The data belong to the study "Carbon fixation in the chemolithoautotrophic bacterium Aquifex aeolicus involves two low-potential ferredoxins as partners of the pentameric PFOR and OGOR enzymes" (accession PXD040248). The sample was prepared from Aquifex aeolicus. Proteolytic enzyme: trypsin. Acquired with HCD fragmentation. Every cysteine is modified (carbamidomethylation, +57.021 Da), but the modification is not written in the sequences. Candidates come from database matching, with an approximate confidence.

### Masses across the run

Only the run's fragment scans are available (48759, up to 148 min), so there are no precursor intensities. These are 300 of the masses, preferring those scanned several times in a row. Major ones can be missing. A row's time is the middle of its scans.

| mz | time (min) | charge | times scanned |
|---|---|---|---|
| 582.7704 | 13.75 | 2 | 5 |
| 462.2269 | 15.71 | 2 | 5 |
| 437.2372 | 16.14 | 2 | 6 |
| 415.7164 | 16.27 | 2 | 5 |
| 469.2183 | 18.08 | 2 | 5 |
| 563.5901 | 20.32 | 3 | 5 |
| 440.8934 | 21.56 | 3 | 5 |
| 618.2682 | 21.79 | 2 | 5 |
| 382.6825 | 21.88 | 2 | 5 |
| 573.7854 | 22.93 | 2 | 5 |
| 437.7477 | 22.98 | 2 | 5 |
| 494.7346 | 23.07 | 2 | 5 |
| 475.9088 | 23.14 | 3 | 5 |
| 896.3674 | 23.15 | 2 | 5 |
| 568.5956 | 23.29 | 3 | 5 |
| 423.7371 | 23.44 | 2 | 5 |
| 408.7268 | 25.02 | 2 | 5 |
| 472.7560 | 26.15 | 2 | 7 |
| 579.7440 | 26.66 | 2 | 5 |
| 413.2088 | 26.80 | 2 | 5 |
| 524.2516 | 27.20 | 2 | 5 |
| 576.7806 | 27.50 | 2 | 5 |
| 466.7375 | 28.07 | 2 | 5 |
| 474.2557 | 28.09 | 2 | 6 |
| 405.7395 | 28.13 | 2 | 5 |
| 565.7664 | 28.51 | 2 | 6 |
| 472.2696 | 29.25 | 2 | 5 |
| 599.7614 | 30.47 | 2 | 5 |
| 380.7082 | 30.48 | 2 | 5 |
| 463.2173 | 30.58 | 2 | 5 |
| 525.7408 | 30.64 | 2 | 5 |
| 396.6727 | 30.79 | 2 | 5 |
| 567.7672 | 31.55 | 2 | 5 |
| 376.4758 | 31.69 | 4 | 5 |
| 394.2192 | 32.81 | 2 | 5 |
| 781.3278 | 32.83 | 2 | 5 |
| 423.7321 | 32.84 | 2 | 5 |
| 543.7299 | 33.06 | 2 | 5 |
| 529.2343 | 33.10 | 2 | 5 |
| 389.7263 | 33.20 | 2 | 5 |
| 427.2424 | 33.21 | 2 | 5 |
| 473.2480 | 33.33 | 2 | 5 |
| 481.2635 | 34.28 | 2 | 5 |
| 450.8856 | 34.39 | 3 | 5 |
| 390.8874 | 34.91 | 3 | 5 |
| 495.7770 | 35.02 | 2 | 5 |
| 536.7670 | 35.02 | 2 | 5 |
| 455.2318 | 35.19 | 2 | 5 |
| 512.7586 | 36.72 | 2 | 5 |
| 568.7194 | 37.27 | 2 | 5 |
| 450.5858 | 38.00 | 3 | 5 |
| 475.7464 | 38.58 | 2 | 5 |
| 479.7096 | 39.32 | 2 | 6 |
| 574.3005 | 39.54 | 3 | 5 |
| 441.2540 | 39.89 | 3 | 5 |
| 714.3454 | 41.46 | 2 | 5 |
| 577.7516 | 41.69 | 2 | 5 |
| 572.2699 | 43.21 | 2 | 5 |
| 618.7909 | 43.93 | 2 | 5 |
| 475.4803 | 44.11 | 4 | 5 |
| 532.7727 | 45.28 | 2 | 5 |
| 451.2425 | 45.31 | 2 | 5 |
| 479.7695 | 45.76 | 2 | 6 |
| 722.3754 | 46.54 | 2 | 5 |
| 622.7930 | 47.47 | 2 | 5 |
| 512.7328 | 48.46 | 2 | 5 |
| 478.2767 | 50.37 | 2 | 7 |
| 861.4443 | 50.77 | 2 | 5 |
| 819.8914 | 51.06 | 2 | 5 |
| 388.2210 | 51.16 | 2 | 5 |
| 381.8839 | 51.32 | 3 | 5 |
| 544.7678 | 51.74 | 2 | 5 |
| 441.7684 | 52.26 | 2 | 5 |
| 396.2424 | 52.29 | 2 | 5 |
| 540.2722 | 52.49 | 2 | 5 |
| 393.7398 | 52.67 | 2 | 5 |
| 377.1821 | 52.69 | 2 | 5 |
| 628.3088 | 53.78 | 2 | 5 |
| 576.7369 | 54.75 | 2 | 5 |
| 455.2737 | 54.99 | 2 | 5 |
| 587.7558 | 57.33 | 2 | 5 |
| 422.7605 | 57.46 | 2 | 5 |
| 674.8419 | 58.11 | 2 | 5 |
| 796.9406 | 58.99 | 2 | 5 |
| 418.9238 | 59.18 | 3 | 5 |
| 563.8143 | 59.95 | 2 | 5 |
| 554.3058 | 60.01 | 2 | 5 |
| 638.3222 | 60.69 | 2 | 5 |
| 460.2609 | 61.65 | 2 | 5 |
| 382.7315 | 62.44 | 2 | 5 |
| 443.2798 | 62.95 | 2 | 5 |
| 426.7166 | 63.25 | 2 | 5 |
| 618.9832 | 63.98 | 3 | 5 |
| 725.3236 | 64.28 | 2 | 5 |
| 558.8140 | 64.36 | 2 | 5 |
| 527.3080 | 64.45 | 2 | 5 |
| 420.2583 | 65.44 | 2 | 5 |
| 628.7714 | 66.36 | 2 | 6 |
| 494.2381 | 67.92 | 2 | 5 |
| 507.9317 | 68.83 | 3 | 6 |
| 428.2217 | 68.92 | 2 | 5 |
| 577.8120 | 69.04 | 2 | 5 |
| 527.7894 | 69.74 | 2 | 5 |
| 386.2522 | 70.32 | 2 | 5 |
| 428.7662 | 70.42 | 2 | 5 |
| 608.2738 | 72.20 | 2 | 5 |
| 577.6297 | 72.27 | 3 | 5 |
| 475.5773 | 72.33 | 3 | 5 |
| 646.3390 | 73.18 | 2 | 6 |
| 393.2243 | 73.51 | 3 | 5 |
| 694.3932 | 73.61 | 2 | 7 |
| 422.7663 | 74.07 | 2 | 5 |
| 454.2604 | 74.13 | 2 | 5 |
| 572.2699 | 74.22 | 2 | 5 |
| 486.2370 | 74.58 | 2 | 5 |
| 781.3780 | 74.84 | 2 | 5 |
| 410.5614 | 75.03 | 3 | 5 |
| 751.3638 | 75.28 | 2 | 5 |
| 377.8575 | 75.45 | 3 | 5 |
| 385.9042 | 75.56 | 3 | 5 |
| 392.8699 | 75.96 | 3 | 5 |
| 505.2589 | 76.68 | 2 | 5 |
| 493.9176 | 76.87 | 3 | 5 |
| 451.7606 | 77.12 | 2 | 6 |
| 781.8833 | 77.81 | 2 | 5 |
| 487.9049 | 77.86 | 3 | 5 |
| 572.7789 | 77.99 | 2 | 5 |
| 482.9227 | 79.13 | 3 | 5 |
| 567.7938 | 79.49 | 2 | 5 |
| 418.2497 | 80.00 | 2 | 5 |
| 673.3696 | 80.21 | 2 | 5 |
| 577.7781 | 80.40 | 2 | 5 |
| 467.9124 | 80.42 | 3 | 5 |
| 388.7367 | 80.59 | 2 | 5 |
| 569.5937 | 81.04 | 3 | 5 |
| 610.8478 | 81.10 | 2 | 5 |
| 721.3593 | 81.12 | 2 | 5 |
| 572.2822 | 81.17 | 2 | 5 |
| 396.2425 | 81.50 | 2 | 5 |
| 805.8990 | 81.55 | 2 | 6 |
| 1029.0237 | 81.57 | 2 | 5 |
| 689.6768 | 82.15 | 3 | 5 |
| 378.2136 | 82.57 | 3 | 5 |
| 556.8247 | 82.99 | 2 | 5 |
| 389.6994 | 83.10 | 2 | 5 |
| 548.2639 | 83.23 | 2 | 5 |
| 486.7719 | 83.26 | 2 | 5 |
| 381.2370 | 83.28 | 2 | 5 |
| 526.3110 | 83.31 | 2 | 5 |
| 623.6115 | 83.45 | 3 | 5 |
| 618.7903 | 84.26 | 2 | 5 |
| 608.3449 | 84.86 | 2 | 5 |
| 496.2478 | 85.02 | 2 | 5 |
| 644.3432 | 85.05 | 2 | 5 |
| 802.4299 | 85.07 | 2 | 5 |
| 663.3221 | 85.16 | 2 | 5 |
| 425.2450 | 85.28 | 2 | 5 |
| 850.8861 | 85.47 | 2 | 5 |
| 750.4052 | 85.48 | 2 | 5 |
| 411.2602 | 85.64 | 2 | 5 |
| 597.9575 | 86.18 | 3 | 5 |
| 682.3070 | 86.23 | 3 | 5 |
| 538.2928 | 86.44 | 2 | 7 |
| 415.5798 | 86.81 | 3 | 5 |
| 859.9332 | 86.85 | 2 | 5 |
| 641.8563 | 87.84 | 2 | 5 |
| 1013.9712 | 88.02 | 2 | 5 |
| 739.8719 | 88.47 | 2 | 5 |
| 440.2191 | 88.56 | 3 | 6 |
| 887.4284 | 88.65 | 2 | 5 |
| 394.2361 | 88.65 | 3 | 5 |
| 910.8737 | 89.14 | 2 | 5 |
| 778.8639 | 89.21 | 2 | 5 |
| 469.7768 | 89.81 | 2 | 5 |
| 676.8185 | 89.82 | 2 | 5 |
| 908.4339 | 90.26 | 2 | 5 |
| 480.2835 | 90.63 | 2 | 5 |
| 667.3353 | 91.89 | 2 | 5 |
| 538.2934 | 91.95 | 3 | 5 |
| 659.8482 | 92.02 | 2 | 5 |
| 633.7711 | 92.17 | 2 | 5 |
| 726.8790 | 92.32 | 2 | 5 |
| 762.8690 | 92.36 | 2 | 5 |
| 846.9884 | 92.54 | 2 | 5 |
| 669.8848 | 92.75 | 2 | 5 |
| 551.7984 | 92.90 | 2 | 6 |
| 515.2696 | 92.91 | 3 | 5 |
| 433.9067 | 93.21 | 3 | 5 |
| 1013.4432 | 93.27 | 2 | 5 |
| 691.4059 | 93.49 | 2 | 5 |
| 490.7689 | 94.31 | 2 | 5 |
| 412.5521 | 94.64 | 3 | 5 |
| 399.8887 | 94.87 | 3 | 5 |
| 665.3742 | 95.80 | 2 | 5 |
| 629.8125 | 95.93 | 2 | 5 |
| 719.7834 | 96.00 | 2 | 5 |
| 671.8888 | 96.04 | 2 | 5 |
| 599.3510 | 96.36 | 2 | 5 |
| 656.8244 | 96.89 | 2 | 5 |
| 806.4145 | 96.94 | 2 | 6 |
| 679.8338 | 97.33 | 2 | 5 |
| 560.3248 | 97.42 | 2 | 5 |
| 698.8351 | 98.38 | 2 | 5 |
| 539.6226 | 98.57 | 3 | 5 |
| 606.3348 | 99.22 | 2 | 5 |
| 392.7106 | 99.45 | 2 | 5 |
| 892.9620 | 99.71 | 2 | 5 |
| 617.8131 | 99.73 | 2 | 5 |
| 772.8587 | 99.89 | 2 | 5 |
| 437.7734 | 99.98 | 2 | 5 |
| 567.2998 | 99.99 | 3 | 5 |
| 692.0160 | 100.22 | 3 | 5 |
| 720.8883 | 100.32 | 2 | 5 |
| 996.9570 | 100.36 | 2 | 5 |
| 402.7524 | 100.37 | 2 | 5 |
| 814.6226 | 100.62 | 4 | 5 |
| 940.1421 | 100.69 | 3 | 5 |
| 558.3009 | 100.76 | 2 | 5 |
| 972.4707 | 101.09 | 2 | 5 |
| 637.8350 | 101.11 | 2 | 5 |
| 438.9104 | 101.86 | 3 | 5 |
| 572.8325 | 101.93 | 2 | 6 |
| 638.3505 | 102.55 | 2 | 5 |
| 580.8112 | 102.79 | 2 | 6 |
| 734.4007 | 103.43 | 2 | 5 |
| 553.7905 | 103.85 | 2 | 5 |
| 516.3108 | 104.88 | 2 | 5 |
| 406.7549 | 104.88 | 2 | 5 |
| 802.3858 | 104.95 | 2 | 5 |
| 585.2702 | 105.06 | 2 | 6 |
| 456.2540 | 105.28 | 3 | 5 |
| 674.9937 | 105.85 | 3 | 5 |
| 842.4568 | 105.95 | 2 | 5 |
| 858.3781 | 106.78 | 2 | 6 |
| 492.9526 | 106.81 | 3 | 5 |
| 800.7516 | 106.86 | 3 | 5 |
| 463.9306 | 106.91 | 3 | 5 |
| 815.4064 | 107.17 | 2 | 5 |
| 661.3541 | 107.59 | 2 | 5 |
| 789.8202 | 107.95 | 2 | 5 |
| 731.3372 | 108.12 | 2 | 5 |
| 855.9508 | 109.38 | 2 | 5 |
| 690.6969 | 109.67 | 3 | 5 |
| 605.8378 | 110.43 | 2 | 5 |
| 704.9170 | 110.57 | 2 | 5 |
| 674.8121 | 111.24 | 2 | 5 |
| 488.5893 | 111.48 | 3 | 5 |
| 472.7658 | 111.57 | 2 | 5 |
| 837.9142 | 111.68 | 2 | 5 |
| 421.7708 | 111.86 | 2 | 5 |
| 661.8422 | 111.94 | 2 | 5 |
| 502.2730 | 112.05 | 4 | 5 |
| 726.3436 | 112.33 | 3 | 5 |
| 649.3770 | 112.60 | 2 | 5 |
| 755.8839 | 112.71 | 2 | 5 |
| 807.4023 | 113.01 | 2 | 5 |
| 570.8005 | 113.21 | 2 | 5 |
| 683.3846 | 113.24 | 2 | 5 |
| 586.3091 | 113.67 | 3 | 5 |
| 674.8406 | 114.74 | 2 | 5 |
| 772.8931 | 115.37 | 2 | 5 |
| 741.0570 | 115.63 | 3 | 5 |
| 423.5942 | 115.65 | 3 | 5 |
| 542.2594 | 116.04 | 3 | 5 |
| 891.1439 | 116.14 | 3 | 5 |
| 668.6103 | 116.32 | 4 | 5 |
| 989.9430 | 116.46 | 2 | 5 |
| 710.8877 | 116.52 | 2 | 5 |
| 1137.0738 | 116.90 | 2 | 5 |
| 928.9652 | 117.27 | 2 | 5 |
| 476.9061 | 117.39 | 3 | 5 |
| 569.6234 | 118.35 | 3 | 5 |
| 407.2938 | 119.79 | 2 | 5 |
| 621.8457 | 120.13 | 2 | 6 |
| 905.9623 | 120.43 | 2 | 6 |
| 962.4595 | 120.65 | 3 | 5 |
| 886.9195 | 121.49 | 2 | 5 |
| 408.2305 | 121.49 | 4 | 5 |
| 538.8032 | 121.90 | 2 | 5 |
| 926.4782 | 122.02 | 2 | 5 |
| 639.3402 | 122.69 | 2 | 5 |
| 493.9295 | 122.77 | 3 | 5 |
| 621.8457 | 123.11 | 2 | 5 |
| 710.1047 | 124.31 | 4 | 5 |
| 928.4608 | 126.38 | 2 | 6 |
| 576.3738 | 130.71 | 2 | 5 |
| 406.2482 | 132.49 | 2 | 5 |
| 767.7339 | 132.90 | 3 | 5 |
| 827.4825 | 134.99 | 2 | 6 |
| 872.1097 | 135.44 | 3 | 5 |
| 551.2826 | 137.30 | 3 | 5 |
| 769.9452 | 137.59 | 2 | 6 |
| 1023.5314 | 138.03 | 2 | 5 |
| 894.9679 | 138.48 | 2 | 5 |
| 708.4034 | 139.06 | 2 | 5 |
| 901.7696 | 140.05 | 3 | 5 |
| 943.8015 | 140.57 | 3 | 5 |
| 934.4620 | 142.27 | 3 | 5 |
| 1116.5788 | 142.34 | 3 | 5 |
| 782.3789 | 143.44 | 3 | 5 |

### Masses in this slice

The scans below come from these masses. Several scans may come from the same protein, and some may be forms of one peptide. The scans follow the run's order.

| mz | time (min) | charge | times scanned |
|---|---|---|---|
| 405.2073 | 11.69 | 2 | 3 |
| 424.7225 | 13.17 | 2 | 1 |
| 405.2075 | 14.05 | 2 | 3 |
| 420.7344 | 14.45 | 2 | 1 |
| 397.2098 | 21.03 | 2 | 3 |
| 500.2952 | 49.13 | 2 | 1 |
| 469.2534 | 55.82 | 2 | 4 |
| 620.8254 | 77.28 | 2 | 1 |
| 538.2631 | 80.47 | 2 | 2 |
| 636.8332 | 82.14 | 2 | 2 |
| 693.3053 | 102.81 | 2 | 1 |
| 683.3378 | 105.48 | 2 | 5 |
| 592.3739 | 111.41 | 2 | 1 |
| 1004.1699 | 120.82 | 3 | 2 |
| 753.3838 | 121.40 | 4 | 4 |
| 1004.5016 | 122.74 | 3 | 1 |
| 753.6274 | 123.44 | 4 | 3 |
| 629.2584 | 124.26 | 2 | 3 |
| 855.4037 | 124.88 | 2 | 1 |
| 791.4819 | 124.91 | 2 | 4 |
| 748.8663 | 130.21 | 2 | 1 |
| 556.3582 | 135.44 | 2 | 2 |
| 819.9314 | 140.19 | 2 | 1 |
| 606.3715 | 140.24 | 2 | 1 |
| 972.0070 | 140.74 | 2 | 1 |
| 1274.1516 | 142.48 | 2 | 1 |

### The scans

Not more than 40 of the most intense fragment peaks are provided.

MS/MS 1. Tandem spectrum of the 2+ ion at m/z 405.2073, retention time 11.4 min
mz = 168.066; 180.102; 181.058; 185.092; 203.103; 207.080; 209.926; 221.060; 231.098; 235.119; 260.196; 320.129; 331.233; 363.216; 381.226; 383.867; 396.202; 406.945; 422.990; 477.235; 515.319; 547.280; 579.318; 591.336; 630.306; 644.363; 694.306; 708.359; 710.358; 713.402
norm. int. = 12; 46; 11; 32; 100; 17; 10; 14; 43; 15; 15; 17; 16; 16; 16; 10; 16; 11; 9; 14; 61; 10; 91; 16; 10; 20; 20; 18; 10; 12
Candidate: TETM[+15.9949]AIK
Estimated confidence: 99%
Protein: 3-oxoacyl-[acyl-carrier-protein] synthase 2 (fabF, O67612)
Peak annotations:
203.10,a2
579.32,y5
515.32,y5-CH4SO
231.10,b2
644.36,y6-CH4SO
708.36,y6
320.13,internal TM[+15.9949]A
331.23,y3
396.20,parent-H2O(2+)
260.20,y2

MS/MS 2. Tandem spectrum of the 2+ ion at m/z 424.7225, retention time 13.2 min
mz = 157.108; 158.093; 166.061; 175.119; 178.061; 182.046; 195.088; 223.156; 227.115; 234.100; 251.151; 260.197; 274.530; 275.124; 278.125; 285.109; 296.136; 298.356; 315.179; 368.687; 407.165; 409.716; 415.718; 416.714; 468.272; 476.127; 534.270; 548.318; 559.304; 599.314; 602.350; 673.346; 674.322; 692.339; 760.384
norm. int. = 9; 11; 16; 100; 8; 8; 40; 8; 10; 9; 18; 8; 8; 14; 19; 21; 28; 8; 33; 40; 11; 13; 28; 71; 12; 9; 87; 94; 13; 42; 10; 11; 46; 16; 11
Candidate: ASRPFDR
Estimated confidence: 80%
Other candidates: none of these, 20%
Protein: 3-oxoacyl-[acyl-carrier-protein] synthase 2 (fabF, O67612), if the peptide is right
Peak annotations:
175.12,y1
534.27,y4
674.32,b6
315.18,b3
415.72,parent-H2O(2+)
559.30,b5
673.35,y5-NH3
760.38,y6-NH3
158.09,y1-NH3
157.11,y1-H2O

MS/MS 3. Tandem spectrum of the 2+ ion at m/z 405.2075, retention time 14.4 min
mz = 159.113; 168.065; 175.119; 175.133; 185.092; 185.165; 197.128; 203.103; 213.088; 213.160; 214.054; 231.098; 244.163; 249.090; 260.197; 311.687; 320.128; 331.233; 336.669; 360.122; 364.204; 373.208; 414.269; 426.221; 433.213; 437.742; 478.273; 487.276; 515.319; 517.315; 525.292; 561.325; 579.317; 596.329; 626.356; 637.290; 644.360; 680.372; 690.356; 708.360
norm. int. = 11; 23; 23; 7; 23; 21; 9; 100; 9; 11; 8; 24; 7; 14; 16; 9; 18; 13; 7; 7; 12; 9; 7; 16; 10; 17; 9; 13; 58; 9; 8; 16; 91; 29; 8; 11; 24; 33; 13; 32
Same precursor as scan 1, but 3 min later. Recurring here: scan 1's b2, y2, y3, y5 and y6.
Candidate: TETM[+15.9949]AIK
Estimated confidence: 99%
Protein: 3-oxoacyl-[acyl-carrier-protein] synthase 2 (fabF, O67612)
Peak annotations:
203.10,a2
579.32,y5
515.32,y5-CH4SO
708.36,y6
644.36,y6-CH4SO
231.10,b2
320.13,internal TM[+15.9949]A
260.20,y2
331.23,y3
690.36,y6-H2O
433.21,internal TM[+15.9949]AI
373.21,parent-CH4SO(2+)
478.27,y4
213.09,b2-H2O
414.27,y4-CH4SO

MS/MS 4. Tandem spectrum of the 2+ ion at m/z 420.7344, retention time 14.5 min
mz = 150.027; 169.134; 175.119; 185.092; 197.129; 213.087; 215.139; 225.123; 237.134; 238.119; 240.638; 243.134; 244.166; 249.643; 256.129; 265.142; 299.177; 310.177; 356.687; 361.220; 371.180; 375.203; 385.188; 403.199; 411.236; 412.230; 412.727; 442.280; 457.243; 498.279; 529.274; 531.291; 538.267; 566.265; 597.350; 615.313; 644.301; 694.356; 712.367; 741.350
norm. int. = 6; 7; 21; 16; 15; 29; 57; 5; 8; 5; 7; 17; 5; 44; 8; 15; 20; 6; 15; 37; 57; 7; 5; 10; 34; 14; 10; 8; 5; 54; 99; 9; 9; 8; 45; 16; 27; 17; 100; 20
Candidate: KPGTFYK
Estimated confidence: 99%
Protein: HupD hydrogenase related function (hupD, O66898)
Peak annotations:
712.37,y6
694.36,b6
615.31,y5
356.69,y6(2+)
531.29,b5
310.18,y2
457.24,y3

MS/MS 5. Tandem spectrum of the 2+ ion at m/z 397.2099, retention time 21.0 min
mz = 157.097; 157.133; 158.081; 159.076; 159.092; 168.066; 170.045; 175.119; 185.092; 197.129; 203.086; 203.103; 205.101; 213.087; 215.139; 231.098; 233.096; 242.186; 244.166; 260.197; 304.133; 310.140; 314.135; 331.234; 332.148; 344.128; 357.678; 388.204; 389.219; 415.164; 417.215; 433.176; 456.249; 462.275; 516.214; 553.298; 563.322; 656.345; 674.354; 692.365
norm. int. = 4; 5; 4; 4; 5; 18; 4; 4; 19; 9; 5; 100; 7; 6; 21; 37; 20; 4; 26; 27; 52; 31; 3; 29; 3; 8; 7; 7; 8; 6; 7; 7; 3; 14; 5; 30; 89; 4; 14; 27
Compared with scan 1, the neutral mass is about 15.99 Da lighter. Shared peaks include scan 1's b2, y2 and y3. Shifted by that mass: scan 1's y5 to 563.32, y6 to 692.37.
Candidate: TETMAIK
Estimated confidence: 99%
Protein: 3-oxoacyl-[acyl-carrier-protein] synthase 2 (fabF, O67612)
Peak annotations:
203.10,a2
563.32,y5
304.13,internal TMA
231.10,b2
331.23,y3
692.37,y6
260.20,y2
233.10,internal TM
462.28,y4
674.35,y6-H2O
417.22,internal TMAI
388.20,parent-H2O(2+)
205.10,internal TM-CO
433.18,internal ETMA
213.09,b2-H2O
203.09,internal MA
516.21,b5-H2O
242.19,y2-H2O
314.14,b3-H2O
332.15,b3

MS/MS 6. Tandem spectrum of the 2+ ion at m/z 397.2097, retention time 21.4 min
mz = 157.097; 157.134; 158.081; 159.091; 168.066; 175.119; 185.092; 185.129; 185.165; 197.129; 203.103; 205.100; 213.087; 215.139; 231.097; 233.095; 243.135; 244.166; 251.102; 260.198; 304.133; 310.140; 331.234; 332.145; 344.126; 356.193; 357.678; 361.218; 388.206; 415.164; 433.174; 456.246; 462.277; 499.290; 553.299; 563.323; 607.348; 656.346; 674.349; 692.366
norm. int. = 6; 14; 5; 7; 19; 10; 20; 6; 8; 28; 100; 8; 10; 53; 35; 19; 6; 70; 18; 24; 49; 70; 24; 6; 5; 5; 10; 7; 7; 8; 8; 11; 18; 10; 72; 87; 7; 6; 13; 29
The same precursor as scan 5 and at about the same time. Shared peaks include scan 5's b2, b3, y2, y3, y4, y5 and y6.
Candidate: TETMAIK
Estimated confidence: 99%
Protein: 3-oxoacyl-[acyl-carrier-protein] synthase 2 (fabF, O67612)
Peak annotations:
203.10,a2
563.32,y5
304.13,internal TMA
231.10,b2
692.37,y6
331.23,y3
260.20,y2
462.28,y4
674.35,y6-H2O
213.09,b2-H2O
433.17,internal ETMA
388.21,parent-H2O(2+)
332.15,b3

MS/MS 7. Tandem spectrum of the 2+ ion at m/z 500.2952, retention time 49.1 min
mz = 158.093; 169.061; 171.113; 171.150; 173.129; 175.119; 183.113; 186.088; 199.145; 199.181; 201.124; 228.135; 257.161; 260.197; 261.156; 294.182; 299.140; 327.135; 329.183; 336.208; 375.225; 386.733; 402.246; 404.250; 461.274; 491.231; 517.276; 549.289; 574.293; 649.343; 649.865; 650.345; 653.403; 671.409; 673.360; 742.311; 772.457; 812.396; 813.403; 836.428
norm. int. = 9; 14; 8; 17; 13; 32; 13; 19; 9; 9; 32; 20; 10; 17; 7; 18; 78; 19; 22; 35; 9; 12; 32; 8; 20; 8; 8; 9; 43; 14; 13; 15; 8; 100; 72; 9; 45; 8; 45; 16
Candidate: GAVTPLGTGVK
Estimated confidence: 75%
Other candidates: none of these, 25%
Protein: 3-oxoacyl-[acyl-carrier-protein] synthase 2 (fabF, O67612), if the peptide is right
Peak annotations:
671.41,y7
772.46,y8
336.21,y7(2+)
329.18,b4
228.14,b3
461.27,y5
386.73,y8(2+)
404.25,y4
653.40,y7-H2O

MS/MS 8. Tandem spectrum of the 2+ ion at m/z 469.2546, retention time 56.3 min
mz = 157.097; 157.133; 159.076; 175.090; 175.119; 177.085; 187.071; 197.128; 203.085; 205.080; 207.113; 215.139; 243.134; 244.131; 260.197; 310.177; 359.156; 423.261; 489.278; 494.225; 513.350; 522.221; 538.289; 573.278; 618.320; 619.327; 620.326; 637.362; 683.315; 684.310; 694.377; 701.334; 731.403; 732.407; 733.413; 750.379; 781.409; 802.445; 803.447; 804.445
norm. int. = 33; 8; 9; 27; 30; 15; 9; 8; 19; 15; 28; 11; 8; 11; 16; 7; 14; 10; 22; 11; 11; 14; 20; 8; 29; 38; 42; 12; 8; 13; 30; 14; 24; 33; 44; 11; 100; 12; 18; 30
Candidate: GVSGVDYIK
Estimated confidence: 99%
Protein: 3-oxoacyl-[acyl-carrier-protein] synthase 2 (fabF, O67612)
Peak annotations:
781.41,y7
620.33,y5-NH3
157.10,b2
694.38,y6
538.29,y4
260.20,y2
359.16,internal SGVD
637.36,y5
244.13,b3
423.26,y3
310.18,y5-H2O(2+)

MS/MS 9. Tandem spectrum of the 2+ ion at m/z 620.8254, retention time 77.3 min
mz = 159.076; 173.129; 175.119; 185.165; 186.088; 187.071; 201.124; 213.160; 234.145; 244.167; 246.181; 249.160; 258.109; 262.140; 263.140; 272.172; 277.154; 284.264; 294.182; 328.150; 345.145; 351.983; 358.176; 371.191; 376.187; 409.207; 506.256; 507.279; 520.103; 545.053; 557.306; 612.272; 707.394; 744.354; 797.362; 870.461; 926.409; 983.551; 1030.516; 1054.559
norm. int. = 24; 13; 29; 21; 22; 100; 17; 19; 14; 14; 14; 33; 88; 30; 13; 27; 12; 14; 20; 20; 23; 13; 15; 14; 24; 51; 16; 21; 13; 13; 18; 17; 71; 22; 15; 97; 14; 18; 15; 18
Candidate: GEALYSISSVSK
Estimated confidence: 99%
Protein: DNA mismatch repair protein MutL (mutL, O67518)
Peak annotations:
187.07,b2
870.46,y8
258.11,b3
707.39,y7
249.16,internal LY-CO
159.08,a2
507.28,y5
983.55,y9
201.12,internal SI
371.19,b4
234.15,y2
173.13,internal SI-CO
277.15,internal LY

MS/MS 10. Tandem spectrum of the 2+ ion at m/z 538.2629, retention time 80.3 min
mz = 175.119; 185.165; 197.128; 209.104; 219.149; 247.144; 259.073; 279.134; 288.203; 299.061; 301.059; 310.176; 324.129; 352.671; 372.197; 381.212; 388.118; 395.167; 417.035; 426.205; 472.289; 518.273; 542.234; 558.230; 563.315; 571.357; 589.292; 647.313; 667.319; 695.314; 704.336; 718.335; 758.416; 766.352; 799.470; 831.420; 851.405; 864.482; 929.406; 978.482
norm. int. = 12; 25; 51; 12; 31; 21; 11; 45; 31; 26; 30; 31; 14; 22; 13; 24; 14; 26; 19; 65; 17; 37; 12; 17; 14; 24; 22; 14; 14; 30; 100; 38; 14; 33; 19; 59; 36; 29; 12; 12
Candidate: [-17.0265]-QLFGEHAYK
Estimated confidence: 99%
Protein: 3-oxoacyl-[acyl-carrier-protein] synthase 2 (fabF, O67612)
Peak annotations:
704.34,y6
426.21,y7(2+)
197.13,a2
518.27,y4
851.41,y7
766.35,b7
310.18,y2
695.31,b6
395.17,internal GEHA
381.21,y3
352.67,y6(2+)
647.31,y5
324.13,internal GEH
667.32,a6
209.10,internal HA
929.41,b8

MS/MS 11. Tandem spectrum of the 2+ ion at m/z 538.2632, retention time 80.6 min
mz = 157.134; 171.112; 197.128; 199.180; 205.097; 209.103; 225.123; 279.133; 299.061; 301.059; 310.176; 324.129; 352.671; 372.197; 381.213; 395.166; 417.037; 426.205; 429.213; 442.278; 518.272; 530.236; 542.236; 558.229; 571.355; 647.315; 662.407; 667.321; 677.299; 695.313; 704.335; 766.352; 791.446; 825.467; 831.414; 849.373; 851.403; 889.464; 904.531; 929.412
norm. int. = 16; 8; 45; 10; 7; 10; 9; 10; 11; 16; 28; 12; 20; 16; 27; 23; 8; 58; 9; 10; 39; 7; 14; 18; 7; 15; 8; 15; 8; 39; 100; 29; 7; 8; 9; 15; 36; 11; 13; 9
Same precursor as scan 10 and at about the same time. Recurring here: that scan's y2, y3, y4, y5, y6, y6(2+), y7 and y7(2+).
Candidate: [-17.0265]-QLFGEHAYK
Estimated confidence: 99%
Protein: 3-oxoacyl-[acyl-carrier-protein] synthase 2 (fabF, O67612)
Peak annotations:
704.34,y6
426.21,y7(2+)
197.13,a2
518.27,y4
695.31,b6
851.40,y7
766.35,b7
310.18,y2
381.21,y3
395.17,internal GEHA
352.67,y6(2+)
667.32,a6
647.32,y5
324.13,internal GEH
209.10,internal HA
429.21,b4
225.12,b2
929.41,b8
677.30,b6-H2O
205.10,internal FG

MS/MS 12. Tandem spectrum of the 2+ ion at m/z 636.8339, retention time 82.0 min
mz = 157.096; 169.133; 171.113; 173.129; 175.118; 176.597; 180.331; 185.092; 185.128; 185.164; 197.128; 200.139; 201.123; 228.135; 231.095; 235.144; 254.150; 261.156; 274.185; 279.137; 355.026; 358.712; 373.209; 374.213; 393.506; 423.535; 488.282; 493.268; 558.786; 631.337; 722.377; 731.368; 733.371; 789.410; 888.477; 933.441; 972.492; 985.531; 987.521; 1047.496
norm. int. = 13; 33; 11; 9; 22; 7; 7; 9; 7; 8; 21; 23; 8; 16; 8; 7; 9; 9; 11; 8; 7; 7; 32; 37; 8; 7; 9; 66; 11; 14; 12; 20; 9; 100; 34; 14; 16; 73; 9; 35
Candidate: VGMPVGTEVEVR
Estimated confidence: 99%
Protein: DNA mismatch repair protein MutL (mutL, O67518)
Peak annotations:
789.41,y7
985.53,y9
493.27,y9(2+)
888.48,y8
169.13,internal PV-CO
175.12,y1
197.13,internal PV
631.34,y5
157.10,b2
558.79,y10(2+)
274.19,y2
254.15,internal PVG
231.10,internal TE

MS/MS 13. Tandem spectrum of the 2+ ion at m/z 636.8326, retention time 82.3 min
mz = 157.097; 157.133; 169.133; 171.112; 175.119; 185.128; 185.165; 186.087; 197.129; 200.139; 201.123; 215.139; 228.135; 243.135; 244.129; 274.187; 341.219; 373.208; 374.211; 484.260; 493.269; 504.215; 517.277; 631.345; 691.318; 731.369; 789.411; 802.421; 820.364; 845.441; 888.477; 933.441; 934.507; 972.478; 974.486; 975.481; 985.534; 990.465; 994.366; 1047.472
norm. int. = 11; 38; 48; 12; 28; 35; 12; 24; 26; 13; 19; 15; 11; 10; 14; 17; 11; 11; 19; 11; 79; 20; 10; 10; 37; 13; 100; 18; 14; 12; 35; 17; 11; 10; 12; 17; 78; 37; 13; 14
Same precursor as scan 12 and at about the same time. Shared peaks include scan 12's b2, y1, y2, y5, y7, y8, y9 and y9(2+).
Candidate: VGMPVGTEVEVR
Estimated confidence: 99%
Protein: DNA mismatch repair protein MutL (mutL, O67518)
Peak annotations:
789.41,y7
493.27,y9(2+)
985.53,y9
888.48,y8
175.12,y1
274.19,y2
157.10,b2
484.26,b5
631.35,y5

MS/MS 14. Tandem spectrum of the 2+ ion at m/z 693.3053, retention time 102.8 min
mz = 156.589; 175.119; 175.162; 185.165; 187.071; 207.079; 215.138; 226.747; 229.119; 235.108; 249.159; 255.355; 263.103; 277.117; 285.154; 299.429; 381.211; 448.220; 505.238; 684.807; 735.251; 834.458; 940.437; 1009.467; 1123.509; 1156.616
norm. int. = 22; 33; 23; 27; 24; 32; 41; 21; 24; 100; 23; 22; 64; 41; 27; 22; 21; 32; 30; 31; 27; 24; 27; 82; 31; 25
Candidate: DFNPEDFMDKK
Estimated confidence: 60%
Other candidates: none of these, 40%
Protein: 3-oxoacyl-[acyl-carrier-protein] synthase 2 (fabF, O67612), if the peptide is right
Peak annotations:
235.11,a2
1009.47,y8
263.10,b2
1123.51,y9
505.24,y8(2+)

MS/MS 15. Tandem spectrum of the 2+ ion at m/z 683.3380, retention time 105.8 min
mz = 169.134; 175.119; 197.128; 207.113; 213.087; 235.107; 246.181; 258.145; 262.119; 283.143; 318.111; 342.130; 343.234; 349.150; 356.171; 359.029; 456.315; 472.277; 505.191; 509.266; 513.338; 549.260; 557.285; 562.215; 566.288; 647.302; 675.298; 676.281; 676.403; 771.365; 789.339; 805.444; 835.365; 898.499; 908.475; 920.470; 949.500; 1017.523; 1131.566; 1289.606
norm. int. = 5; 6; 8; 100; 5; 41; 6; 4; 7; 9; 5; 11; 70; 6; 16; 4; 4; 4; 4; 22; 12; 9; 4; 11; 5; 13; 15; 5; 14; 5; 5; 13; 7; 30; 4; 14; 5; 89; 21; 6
Candidate: SFNPDEYGIPVK
Estimated confidence: 99%
Protein: 3-oxoacyl-[acyl-carrier-protein] synthase 2 (fabF, O67612)
Peak annotations:
207.11,a2
1017.52,y9
343.23,y3
235.11,b2
509.27,y9(2+)
1131.57,y10
675.30,internal PDEYGI
920.47,y8
676.40,y6
805.44,y7
513.34,y5
342.13,internal PDE
562.22,internal PDEYG
197.13,internal PV
262.12,internal FN
349.15,b3
246.18,y2
213.09,internal PD
169.13,internal PV-CO
566.29,y10(2+)
505.19,internal PDEY
456.32,y4
557.29,y10-H2O(2+)

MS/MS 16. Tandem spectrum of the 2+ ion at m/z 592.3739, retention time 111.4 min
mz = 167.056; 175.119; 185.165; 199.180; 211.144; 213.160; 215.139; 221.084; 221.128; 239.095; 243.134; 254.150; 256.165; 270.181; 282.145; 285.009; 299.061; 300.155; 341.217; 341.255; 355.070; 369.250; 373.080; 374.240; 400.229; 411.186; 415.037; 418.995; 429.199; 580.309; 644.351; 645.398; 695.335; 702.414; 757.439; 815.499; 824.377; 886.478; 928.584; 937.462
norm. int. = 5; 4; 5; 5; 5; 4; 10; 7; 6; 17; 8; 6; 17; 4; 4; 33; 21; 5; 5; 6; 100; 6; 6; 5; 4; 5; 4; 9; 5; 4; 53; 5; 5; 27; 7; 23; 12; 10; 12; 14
Candidate: VGVIIGTGIGGLK
Estimated confidence: 90%
Protein: 3-oxoacyl-[acyl-carrier-protein] synthase 2 (fabF, O67612)
Peak annotations:
702.41,y8
815.50,y9
256.17,b3
928.58,y10
341.26,a4
369.25,b4
645.40,y7
374.24,y4

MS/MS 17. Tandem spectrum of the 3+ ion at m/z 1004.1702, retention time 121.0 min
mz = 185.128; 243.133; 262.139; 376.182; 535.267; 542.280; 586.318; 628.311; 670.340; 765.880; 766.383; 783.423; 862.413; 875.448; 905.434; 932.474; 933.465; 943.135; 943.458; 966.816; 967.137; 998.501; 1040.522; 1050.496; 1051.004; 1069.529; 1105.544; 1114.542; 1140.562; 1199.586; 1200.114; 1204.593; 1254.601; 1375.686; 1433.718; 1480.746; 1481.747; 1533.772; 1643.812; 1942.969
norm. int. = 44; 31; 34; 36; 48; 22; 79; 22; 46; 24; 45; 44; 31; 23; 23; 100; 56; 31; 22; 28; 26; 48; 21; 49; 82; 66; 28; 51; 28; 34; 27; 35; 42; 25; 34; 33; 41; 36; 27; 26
Candidate: LALEDAGIKPEEVDYINAHGTSTPLNDK
Estimated confidence: 99%
Protein: 3-oxoacyl-[acyl-carrier-protein] synthase 2 (fabF, O67612)
Peak annotations:
932.47,y9
1051.00,y19(2+) M+1
586.32,y5
1069.53,y10
1114.54,y20(2+)
1050.50,y19(2+)
535.27,y10(2+)
998.50,parent-NH3(3+)
670.34,b7
766.38,y14(2+) M+1
185.13,b2
783.42,b8
1254.60,y12
1481.75,b14 M+1
376.18,y3
262.14,y2
1199.59,y22(2+)
1480.75,b14
243.13,internal LE
1105.54,y20-H2O(2+)
1140.56,y11
1643.81,b15
765.88,y14(2+)
875.45,y8
542.28,b5

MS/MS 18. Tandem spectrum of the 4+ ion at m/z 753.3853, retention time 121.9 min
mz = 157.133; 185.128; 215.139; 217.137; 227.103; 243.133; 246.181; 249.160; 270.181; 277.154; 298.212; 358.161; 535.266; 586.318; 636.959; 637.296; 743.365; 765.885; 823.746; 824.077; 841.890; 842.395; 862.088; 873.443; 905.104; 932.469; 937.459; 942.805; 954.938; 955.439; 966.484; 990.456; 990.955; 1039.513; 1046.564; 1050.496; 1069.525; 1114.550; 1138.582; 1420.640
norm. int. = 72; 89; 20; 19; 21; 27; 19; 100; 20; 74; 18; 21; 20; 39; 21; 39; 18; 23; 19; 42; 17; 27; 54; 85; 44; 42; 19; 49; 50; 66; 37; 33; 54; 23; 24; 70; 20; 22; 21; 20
The same neutral mass as scan 17, in a different charge state. Shared peaks include scan 17's b2, y5, y9, y10, y10(2+), y14(2+), y19(2+) and y20(2+).
Candidate: LALEDAGIKPEEVDYINAHGTSTPLNDK
Estimated confidence: 90%
Protein: 3-oxoacyl-[acyl-carrier-protein] synthase 2 (fabF, O67612)
Peak annotations:
249.16,internal YI-CO
185.13,b2
277.15,internal YI
157.13,a2
1050.50,y19(2+)
862.09,y24(3+)
942.81,y26(3+)
905.10,y25(3+)
932.47,y9
824.08,y23(3+) M+1
586.32,y5
966.48,y27(3+)
243.13,internal LE
765.89,y14(2+)
1114.55,y20(2+)
227.10,internal PE
358.16,internal LED
535.27,y10(2+)
1069.53,y10
215.14,internal LE-CO
823.75,y23(3+)
937.46,y17(2+)
743.37,y20(3+)
298.21,b3

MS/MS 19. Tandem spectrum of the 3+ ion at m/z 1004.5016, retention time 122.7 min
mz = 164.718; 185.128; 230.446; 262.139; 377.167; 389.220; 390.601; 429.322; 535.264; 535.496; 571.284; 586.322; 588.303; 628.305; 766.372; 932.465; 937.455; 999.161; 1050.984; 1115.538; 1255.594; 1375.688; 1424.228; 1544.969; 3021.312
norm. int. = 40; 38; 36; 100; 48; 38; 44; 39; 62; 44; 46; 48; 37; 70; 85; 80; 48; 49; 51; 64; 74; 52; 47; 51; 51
Against scan 18, this peptide measures about 0.97 Da heavier. Shared peaks include that scan's b2, y5, y9 and y10(2+). Moved by the same mass, divided by the ion's charge: scan 18's y14(2+) to 766.37, y19(2+) to 1050.98.
Candidate: LALEDAGIKPEEVDYIN[+0.9840]AHGTSTPLNDK
Estimated confidence: 85%
Other candidates: none of these, 15%
Protein: 3-oxoacyl-[acyl-carrier-protein] synthase 2 (fabF, O67612)
Peak annotations:
262.14,y2
766.37,y14(2+)
932.47,y9
1255.59,y12
628.31,y12(2+)
535.26,y10(2+)
1375.69,b26(2+)
1050.98,y19(2+)
586.32,y5
185.13,b2

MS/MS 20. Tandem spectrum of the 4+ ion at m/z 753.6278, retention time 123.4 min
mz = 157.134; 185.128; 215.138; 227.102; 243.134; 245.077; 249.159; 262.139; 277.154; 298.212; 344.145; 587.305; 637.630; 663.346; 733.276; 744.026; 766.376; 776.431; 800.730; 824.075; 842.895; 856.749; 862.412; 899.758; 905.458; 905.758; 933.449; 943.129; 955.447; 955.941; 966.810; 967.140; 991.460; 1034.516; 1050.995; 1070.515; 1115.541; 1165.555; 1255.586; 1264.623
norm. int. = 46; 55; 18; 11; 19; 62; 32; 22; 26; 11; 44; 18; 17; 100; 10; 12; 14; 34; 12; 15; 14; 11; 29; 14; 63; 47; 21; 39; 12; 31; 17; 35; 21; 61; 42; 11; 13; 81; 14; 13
Same neutral mass as scan 19, in a different charge state. A modification may sit on another residue here, which would move the fragments between the two sites. The peaks in common include that scan's b2, y2, y12, y14(2+) and y19(2+).
Candidate: LALEDAGIKPEEVDYINAHGTSTPLN[+0.9840]DK
Estimated confidence: 85%
Other candidates: none of these, 15%
Protein: 3-oxoacyl-[acyl-carrier-protein] synthase 2 (fabF, O67612)
Peak annotations:
185.13,b2
157.13,a2
344.15,internal EVD
1051.00,y19(2+)
943.13,y26(3+)
967.14,y27(3+) M+1
862.41,y24(3+)
262.14,y2
933.45,y9
587.31,y5
966.81,y27(3+)
824.08,y23(3+)
766.38,y14(2+)
1255.59,y12
1070.52,y10
298.21,b3

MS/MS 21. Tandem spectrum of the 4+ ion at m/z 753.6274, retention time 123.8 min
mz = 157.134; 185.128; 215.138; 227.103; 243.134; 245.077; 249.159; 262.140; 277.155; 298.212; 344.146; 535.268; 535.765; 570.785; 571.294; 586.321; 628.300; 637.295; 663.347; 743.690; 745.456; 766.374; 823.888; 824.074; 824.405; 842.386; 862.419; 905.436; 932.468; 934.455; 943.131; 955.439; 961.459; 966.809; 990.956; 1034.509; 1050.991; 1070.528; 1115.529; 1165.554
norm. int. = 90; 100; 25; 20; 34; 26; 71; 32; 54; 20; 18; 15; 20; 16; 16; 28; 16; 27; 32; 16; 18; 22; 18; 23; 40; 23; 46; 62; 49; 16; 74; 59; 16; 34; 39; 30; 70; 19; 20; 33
Same precursor as scan 20 and at about the same time. A modification may sit on another residue here, which would move the fragments between the two sites. Recurring here: scan 20's b3, y2, y14(2+), y19(2+), y23(3+), y24(3+), y26(3+) and y27(3+).
Candidate: LALEDAGIKPEEVDYIN[+0.9840]AHGTSTPLNDK
Estimated confidence: 98%
Protein: 3-oxoacyl-[acyl-carrier-protein] synthase 2 (fabF, O67612)
Peak annotations:
185.13,b2
157.13,a2
943.13,y26(3+)
249.16,internal YI-CO
1050.99,y19(2+)
905.44,y25(3+)
277.16,internal YI
932.47,y9
862.42,y24(3+)
824.41,y23(3+) M+1
966.81,y27(3+)
243.13,internal LE
262.14,y2
586.32,y5
245.08,internal ED
215.14,internal LE-CO
824.07,y23(3+)
766.37,y14(2+)
227.10,internal PE
298.21,b3
535.77,y10(2+) M+1
344.15,internal EVD
823.89,y15(2+)
628.30,y12(2+)
570.79,y11(2+)
743.69,y20(3+)
535.27,y10(2+)

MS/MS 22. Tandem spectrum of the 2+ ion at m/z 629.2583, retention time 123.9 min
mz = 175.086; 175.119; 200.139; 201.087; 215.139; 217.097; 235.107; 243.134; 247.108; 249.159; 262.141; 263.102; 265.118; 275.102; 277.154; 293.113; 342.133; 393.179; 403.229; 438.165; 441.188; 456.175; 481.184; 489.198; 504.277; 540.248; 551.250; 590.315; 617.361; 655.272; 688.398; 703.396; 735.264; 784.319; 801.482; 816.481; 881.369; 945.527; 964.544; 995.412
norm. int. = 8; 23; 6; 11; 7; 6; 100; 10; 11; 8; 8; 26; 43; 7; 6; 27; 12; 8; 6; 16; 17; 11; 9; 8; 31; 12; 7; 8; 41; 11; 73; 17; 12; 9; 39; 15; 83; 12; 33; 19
Candidate: DFNPEDFMDK
Estimated confidence: 99%
Protein: 3-oxoacyl-[acyl-carrier-protein] synthase 2 (fabF, O67612)
Peak annotations:
235.11,a2
881.37,y7
263.10,b2
995.41,y8
441.19,y7(2+)
735.26,internal PEDFMD
540.25,y4
655.27,y5
784.32,y6
393.18,y3
489.20,internal PEDF
262.14,y2
Likely interfering peptide: EYYLAITLDR [z=2] - y1 175.12, b2 293.11, y3 403.23, b3 456.18, y4 504.28, y5 617.36, y6 688.40, y7 801.48, y8 964.54

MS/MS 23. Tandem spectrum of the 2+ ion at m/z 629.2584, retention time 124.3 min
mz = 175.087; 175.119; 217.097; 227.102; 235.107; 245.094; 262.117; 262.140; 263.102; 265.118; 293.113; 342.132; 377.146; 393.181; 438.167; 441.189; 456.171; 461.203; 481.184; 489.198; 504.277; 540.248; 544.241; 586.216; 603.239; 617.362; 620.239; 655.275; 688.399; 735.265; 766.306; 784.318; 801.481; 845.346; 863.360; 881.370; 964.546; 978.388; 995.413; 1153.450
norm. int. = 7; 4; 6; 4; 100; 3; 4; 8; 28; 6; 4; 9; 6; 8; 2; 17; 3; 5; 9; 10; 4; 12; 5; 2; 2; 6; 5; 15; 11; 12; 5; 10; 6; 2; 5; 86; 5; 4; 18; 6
Same precursor as scan 22 and at about the same time. Recurring here: scan 22's y2, y3, y4, y5, y6, y7, y7(2+) and y8.
Candidate: DFNPEDFMDK
Estimated confidence: 99%
Protein: 3-oxoacyl-[acyl-carrier-protein] synthase 2 (fabF, O67612)
Peak annotations:
235.11,a2
881.37,y7
263.10,b2
995.41,y8
441.19,y7(2+)
655.28,y5
735.27,internal PEDFMD
540.25,y4
489.20,internal PEDF
784.32,y6
342.13,internal PED
393.18,y3
262.14,y2
377.15,b3
620.24,internal PEDFM
863.36,y7-H2O
766.31,y6-H2O
227.10,internal PE
978.39,y8-NH3
262.12,internal FN
245.09,b2-H2O
456.17,internal NPED
586.22,b5-NH3
603.24,b5
Likely interfering peptide: EYYLAITLDR [z=2] - y1 175.12, b2 293.11, y4 504.28, y5 617.36, y6 688.40, y7 801.48, y8 964.55

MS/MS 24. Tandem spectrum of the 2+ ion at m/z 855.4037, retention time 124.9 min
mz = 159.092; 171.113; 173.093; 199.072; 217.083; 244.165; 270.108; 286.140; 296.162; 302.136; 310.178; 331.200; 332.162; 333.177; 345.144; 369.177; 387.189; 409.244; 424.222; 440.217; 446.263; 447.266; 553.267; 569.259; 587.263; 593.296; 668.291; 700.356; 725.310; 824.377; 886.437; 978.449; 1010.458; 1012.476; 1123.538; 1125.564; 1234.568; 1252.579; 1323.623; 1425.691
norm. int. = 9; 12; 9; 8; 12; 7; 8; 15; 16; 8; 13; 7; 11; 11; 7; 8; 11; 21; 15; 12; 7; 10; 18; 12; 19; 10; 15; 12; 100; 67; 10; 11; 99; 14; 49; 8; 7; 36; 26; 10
Candidate: GLDTAELWVGDENYK
Estimated confidence: 99%
Protein: N-acetyltransferase domain-containing protein (aq_1482, O67458)
Peak annotations:
725.31,y6
1010.46,y8
824.38,y7
1123.54,y9
1252.58,y10
1323.62,y11
587.26,b6
553.27,y4
668.29,y5
286.14,b3
424.22,y3
310.18,y2
700.36,b7
171.11,b2
569.26,b6-H2O
217.08,internal DT
440.22,b5-H2O
387.19,b4
886.44,b8
159.09,W immonium
173.09,internal TA
369.18,b4-H2O
199.07,internal DT-H2O
302.14,internal TAE
1234.57,y10-H2O

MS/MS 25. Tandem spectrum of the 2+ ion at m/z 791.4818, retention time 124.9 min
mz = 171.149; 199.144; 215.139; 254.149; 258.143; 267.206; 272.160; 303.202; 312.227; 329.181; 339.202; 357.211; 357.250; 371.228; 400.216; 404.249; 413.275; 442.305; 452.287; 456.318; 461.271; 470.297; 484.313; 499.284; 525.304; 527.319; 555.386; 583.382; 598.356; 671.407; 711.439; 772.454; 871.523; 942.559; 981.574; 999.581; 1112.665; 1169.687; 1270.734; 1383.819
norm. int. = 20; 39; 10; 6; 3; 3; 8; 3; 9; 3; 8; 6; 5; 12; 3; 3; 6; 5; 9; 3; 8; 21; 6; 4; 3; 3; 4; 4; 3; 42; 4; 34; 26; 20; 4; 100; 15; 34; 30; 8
Candidate: VVITGIGAVTPLGTGVK
Estimated confidence: 99%
Protein: 3-oxoacyl-[acyl-carrier-protein] synthase 2 (fabF, O67612)
Peak annotations:
999.58,y11
671.41,y7
199.14,b2
1169.69,y13
772.45,y8
1270.73,y14
871.52,y9
470.30,b5
171.15,a2
942.56,y10
1112.67,y12
371.23,internal VITG
215.14,internal IT
452.29,b5-H2O
312.23,b3
272.16,internal ITG
461.27,y5
1383.82,y15
413.28,b4
254.15,internal ITG-H2O
583.38,b6
981.57,y11-H2O
711.44,b8
555.39,a6
404.25,y4
303.20,y3
329.18,internal TGIG
525.30,internal PLGTGV
258.14,internal TGV

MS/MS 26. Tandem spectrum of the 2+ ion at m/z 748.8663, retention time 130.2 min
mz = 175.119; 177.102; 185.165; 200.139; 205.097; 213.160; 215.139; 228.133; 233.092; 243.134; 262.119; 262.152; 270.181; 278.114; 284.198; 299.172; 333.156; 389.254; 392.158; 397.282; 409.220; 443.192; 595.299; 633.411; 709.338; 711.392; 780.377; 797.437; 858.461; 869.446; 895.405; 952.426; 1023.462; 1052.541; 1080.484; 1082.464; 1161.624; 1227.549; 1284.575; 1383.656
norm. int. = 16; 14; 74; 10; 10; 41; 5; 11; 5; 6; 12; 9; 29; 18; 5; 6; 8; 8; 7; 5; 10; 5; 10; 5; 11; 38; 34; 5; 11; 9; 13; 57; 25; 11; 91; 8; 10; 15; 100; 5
Candidate: IVGFGAGDANWFSR
Estimated confidence: 99%
Protein: N-acetyltransferase domain-containing protein (aq_1482, O67458)
Peak annotations:
1284.58,y12
1080.48,y10
185.17,a2
952.43,y8
213.16,b2
780.38,y6
270.18,b3
1023.46,y9
175.12,y1
1227.55,y11
177.10,internal GF-CO
895.41,y7
262.12,internal GFG
709.34,y5
409.22,y3
595.30,y4
205.10,internal GF
262.15,y2
333.16,internal GFGA
Likely interfering peptide: YNNILEQSEVGHFPPWVGR [z=3] - b2 278.11, b3 392.16, y6 711.39, y7 858.46, y9 1052.54

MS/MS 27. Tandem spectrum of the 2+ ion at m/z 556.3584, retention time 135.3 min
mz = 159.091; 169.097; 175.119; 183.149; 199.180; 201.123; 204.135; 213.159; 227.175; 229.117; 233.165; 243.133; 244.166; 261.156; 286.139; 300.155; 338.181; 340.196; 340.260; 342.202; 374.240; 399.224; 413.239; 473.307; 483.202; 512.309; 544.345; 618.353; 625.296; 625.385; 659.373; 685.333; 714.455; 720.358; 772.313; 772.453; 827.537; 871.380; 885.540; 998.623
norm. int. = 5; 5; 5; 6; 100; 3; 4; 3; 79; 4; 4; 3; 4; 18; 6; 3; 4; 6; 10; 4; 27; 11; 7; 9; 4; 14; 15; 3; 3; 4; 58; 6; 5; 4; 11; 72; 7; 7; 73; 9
Candidate: LLIIDAVLGGK
Estimated confidence: 99%
Protein: HupD hydrogenase related function (hupD, O66898)
Peak annotations:
199.18,a2
227.18,b2
885.54,y9
772.45,y8
659.37,y7
374.24,y4
261.16,y3
544.35,y6
399.22,internal IDAV
340.26,b3
998.62,y10
473.31,y5
413.24,internal IIDA
286.14,internal DAV
229.12,internal ID
204.14,y2
342.20,internal IID
213.16,internal VL
300.16,internal IDA
201.12,internal ID-CO

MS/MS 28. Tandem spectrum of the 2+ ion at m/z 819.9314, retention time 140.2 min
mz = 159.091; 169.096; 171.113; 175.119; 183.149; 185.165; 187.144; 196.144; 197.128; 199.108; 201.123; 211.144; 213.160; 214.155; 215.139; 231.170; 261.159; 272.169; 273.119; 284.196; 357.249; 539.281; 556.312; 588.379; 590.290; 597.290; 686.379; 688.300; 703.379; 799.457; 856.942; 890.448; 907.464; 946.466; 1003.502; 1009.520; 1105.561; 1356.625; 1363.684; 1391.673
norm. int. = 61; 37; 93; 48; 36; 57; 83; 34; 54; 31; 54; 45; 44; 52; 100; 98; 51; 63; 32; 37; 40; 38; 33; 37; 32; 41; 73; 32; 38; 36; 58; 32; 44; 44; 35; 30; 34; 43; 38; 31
Candidate: VALSNAFGFGGTNATLV
Estimated confidence: 90%
Protein: 3-oxoacyl-[acyl-carrier-protein] synthase 2 (fabF, O67612)
Peak annotations:
231.17,y2
171.11,b2
946.47,b10-H2O
907.46,b9
213.16,y2-H2O
703.38,b7
539.28,b6-NH3
284.20,b3
1003.50,b11-H2O
556.31,b6
273.12,internal SNA
890.45,b9-NH3
1391.67,b15-NH3

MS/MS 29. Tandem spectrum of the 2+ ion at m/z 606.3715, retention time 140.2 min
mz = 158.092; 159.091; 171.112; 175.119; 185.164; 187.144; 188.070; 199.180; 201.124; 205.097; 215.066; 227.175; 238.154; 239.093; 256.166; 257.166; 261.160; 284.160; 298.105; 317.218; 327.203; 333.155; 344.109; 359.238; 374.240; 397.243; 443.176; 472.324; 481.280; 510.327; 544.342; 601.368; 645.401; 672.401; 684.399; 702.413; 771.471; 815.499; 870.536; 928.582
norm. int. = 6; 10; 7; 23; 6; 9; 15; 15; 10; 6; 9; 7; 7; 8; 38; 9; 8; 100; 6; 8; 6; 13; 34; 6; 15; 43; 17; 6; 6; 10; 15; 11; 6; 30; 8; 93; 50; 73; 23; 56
Compared with scan 16, this peptide measures about 28.00 Da heavier. Shared peaks include scan 16's y4, y8, y9 and y10. Moved by the same mass: scan 16's b3 to 284.16, b4 to 397.24.
Candidate: [+27.9949]-VGVIIGTGIGGLK
Estimated confidence: 90%
Protein: 3-oxoacyl-[acyl-carrier-protein] synthase 2 (fabF, O67612)
Peak annotations:
284.16,b3
702.41,y8
815.50,y9
928.58,y10
397.24,b4
256.17,a3
374.24,y4
544.34,y6
199.18,internal II-CO
510.33,b5
317.22,y3
684.40,y8-H2O
227.18,internal II
171.11,internal IG

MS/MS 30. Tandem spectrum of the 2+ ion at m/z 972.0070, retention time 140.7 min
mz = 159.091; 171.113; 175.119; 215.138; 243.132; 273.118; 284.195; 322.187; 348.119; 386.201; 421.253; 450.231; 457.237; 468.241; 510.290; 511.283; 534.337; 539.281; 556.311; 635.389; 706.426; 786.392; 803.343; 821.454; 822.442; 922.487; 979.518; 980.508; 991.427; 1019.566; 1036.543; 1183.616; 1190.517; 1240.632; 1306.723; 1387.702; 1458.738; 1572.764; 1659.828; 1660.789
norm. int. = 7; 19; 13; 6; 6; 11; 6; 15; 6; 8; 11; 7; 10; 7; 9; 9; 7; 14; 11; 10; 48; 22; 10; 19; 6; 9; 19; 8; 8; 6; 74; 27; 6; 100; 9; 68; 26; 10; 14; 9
Against scan 28, this peptide measures about 304.15 Da heavier. The peaks in common include scan 28's b2, b3 and b6.
Candidate: VALSNAFGFGGTN[+0.9840]ATLVFR
Estimated confidence: 99%
Protein: 3-oxoacyl-[acyl-carrier-protein] synthase 2 (fabF, O67612)
Peak annotations:
1240.63,y12
1036.54,y10
1387.70,y13
706.43,y6
1183.62,y11
1458.74,y14
979.52,y9
821.45,y7
171.11,b2
322.19,y2
539.28,b6-NH3
1659.83,y16
175.12,y1
273.12,internal SNA
421.25,y3
556.31,b6
635.39,y5
1572.76,y15
922.49,y8
386.20,internal ALSN
468.24,b5-NH3
534.34,y4
215.14,internal TL
284.20,b3

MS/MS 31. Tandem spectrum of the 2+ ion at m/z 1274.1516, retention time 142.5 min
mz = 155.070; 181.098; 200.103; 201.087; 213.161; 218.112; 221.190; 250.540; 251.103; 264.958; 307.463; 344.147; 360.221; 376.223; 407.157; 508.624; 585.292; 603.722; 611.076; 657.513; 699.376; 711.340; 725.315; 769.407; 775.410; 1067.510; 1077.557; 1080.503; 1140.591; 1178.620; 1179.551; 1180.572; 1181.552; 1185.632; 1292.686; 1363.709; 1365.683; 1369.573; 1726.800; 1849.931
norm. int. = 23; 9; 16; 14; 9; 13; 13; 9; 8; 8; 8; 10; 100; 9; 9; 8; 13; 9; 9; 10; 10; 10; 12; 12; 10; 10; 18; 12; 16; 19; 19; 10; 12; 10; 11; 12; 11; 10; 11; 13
Candidate: GDIDIAIAGGTEAAITPLGVAGFASMK as its M+1 isotope
Estimated confidence: 60%
Other candidates: none of these, 40%
Protein: 3-oxoacyl-[acyl-carrier-protein] synthase 2 (fabF, O67612), if the peptide is right
Peak annotations:
1178.62,y12
1077.56,y11
585.29,b6
769.41,b8
711.34,y7

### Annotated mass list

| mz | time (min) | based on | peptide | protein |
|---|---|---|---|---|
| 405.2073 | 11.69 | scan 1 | TETM[+15.9949]AIK | fabF |
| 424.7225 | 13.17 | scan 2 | ASRPFDR (uncertain) | fabF, if the peptide is right |
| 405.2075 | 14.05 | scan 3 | TETM[+15.9949]AIK | fabF |
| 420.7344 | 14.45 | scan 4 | KPGTFYK | hupD |
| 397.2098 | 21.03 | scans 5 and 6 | TETMAIK | fabF |
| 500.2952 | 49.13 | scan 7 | GAVTPLGTGVK (uncertain) | fabF, if the peptide is right |
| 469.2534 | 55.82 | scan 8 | GVSGVDYIK | fabF |
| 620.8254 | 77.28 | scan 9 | GEALYSISSVSK | mutL |
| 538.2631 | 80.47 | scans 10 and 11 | [-17.0265]-QLFGEHAYK | fabF |
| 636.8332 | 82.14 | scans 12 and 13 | VGMPVGTEVEVR | mutL |
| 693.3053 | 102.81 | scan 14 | DFNPEDFMDKK (uncertain) | fabF, if the peptide is right |
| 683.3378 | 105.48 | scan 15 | SFNPDEYGIPVK | fabF |
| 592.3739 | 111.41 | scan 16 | VGVIIGTGIGGLK | fabF |
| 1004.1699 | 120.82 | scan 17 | LALEDAGIKPEEVDYINAHGTSTPLNDK | fabF |
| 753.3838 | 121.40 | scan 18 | LALEDAGIKPEEVDYINAHGTSTPLNDK | fabF |
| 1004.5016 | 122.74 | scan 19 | LALEDAGIKPEEVDYIN[+0.9840]AHGTSTPLNDK | fabF |
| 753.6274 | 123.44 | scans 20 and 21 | LALEDAGIKPEEVDYIN[+0.9840]AHGTSTPLNDK | fabF |
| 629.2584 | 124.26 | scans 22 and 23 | DFNPEDFMDK | fabF |
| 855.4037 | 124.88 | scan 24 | GLDTAELWVGDENYK | N-acetyltransferase domain-containing protein (O67458) |
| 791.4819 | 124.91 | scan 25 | VVITGIGAVTPLGTGVK | fabF |
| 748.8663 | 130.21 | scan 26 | IVGFGAGDANWFSR | N-acetyltransferase domain-containing protein (O67458) |
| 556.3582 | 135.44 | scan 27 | LLIIDAVLGGK | hupD |
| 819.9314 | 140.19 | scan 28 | VALSNAFGFGGTNATLV | fabF |
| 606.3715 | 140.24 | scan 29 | [+27.9949]-VGVIIGTGIGGLK | fabF |
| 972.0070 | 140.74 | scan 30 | VALSNAFGFGGTN[+0.9840]ATLVFR | fabF |
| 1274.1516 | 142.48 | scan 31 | GDIDIAIAGGTEAAITPLGVAGFASMK as its M+1 isotope (uncertain) | fabF, if the peptide is right |

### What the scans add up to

- Scans 1, 3, 5, 6, 8, 10, 11, 15, 16, 17, 18, 19, 20, 21, 22, 23, 25, 28, 29 and 30: 10 peptides of 3-oxoacyl-[acyl-carrier-protein] synthase 2 (fabF, O67612). These scans cover residues 5-21, 30-50, 57-66, 102-114, 287-330 and 393-411 of its 415 residues. Scans 2, 7, 14 and 31 may belong here too.
- Scans 4 and 27: 2 peptides of HupD hydrogenase related function (hupD, O66898). These scans cover residues 57-74 of its 162 residues.
- Scans 9, 12 and 13: 2 peptides of DNA mismatch repair protein MutL (mutL, O67518). These scans cover residues 96-107 and 136-147 of its 425 residues.
- Scans 24 and 26: 2 peptides of N-acetyltransferase domain-containing protein (aq_1482, O67458). These scans cover residues 68-81 and 120-134 of its 161 residues.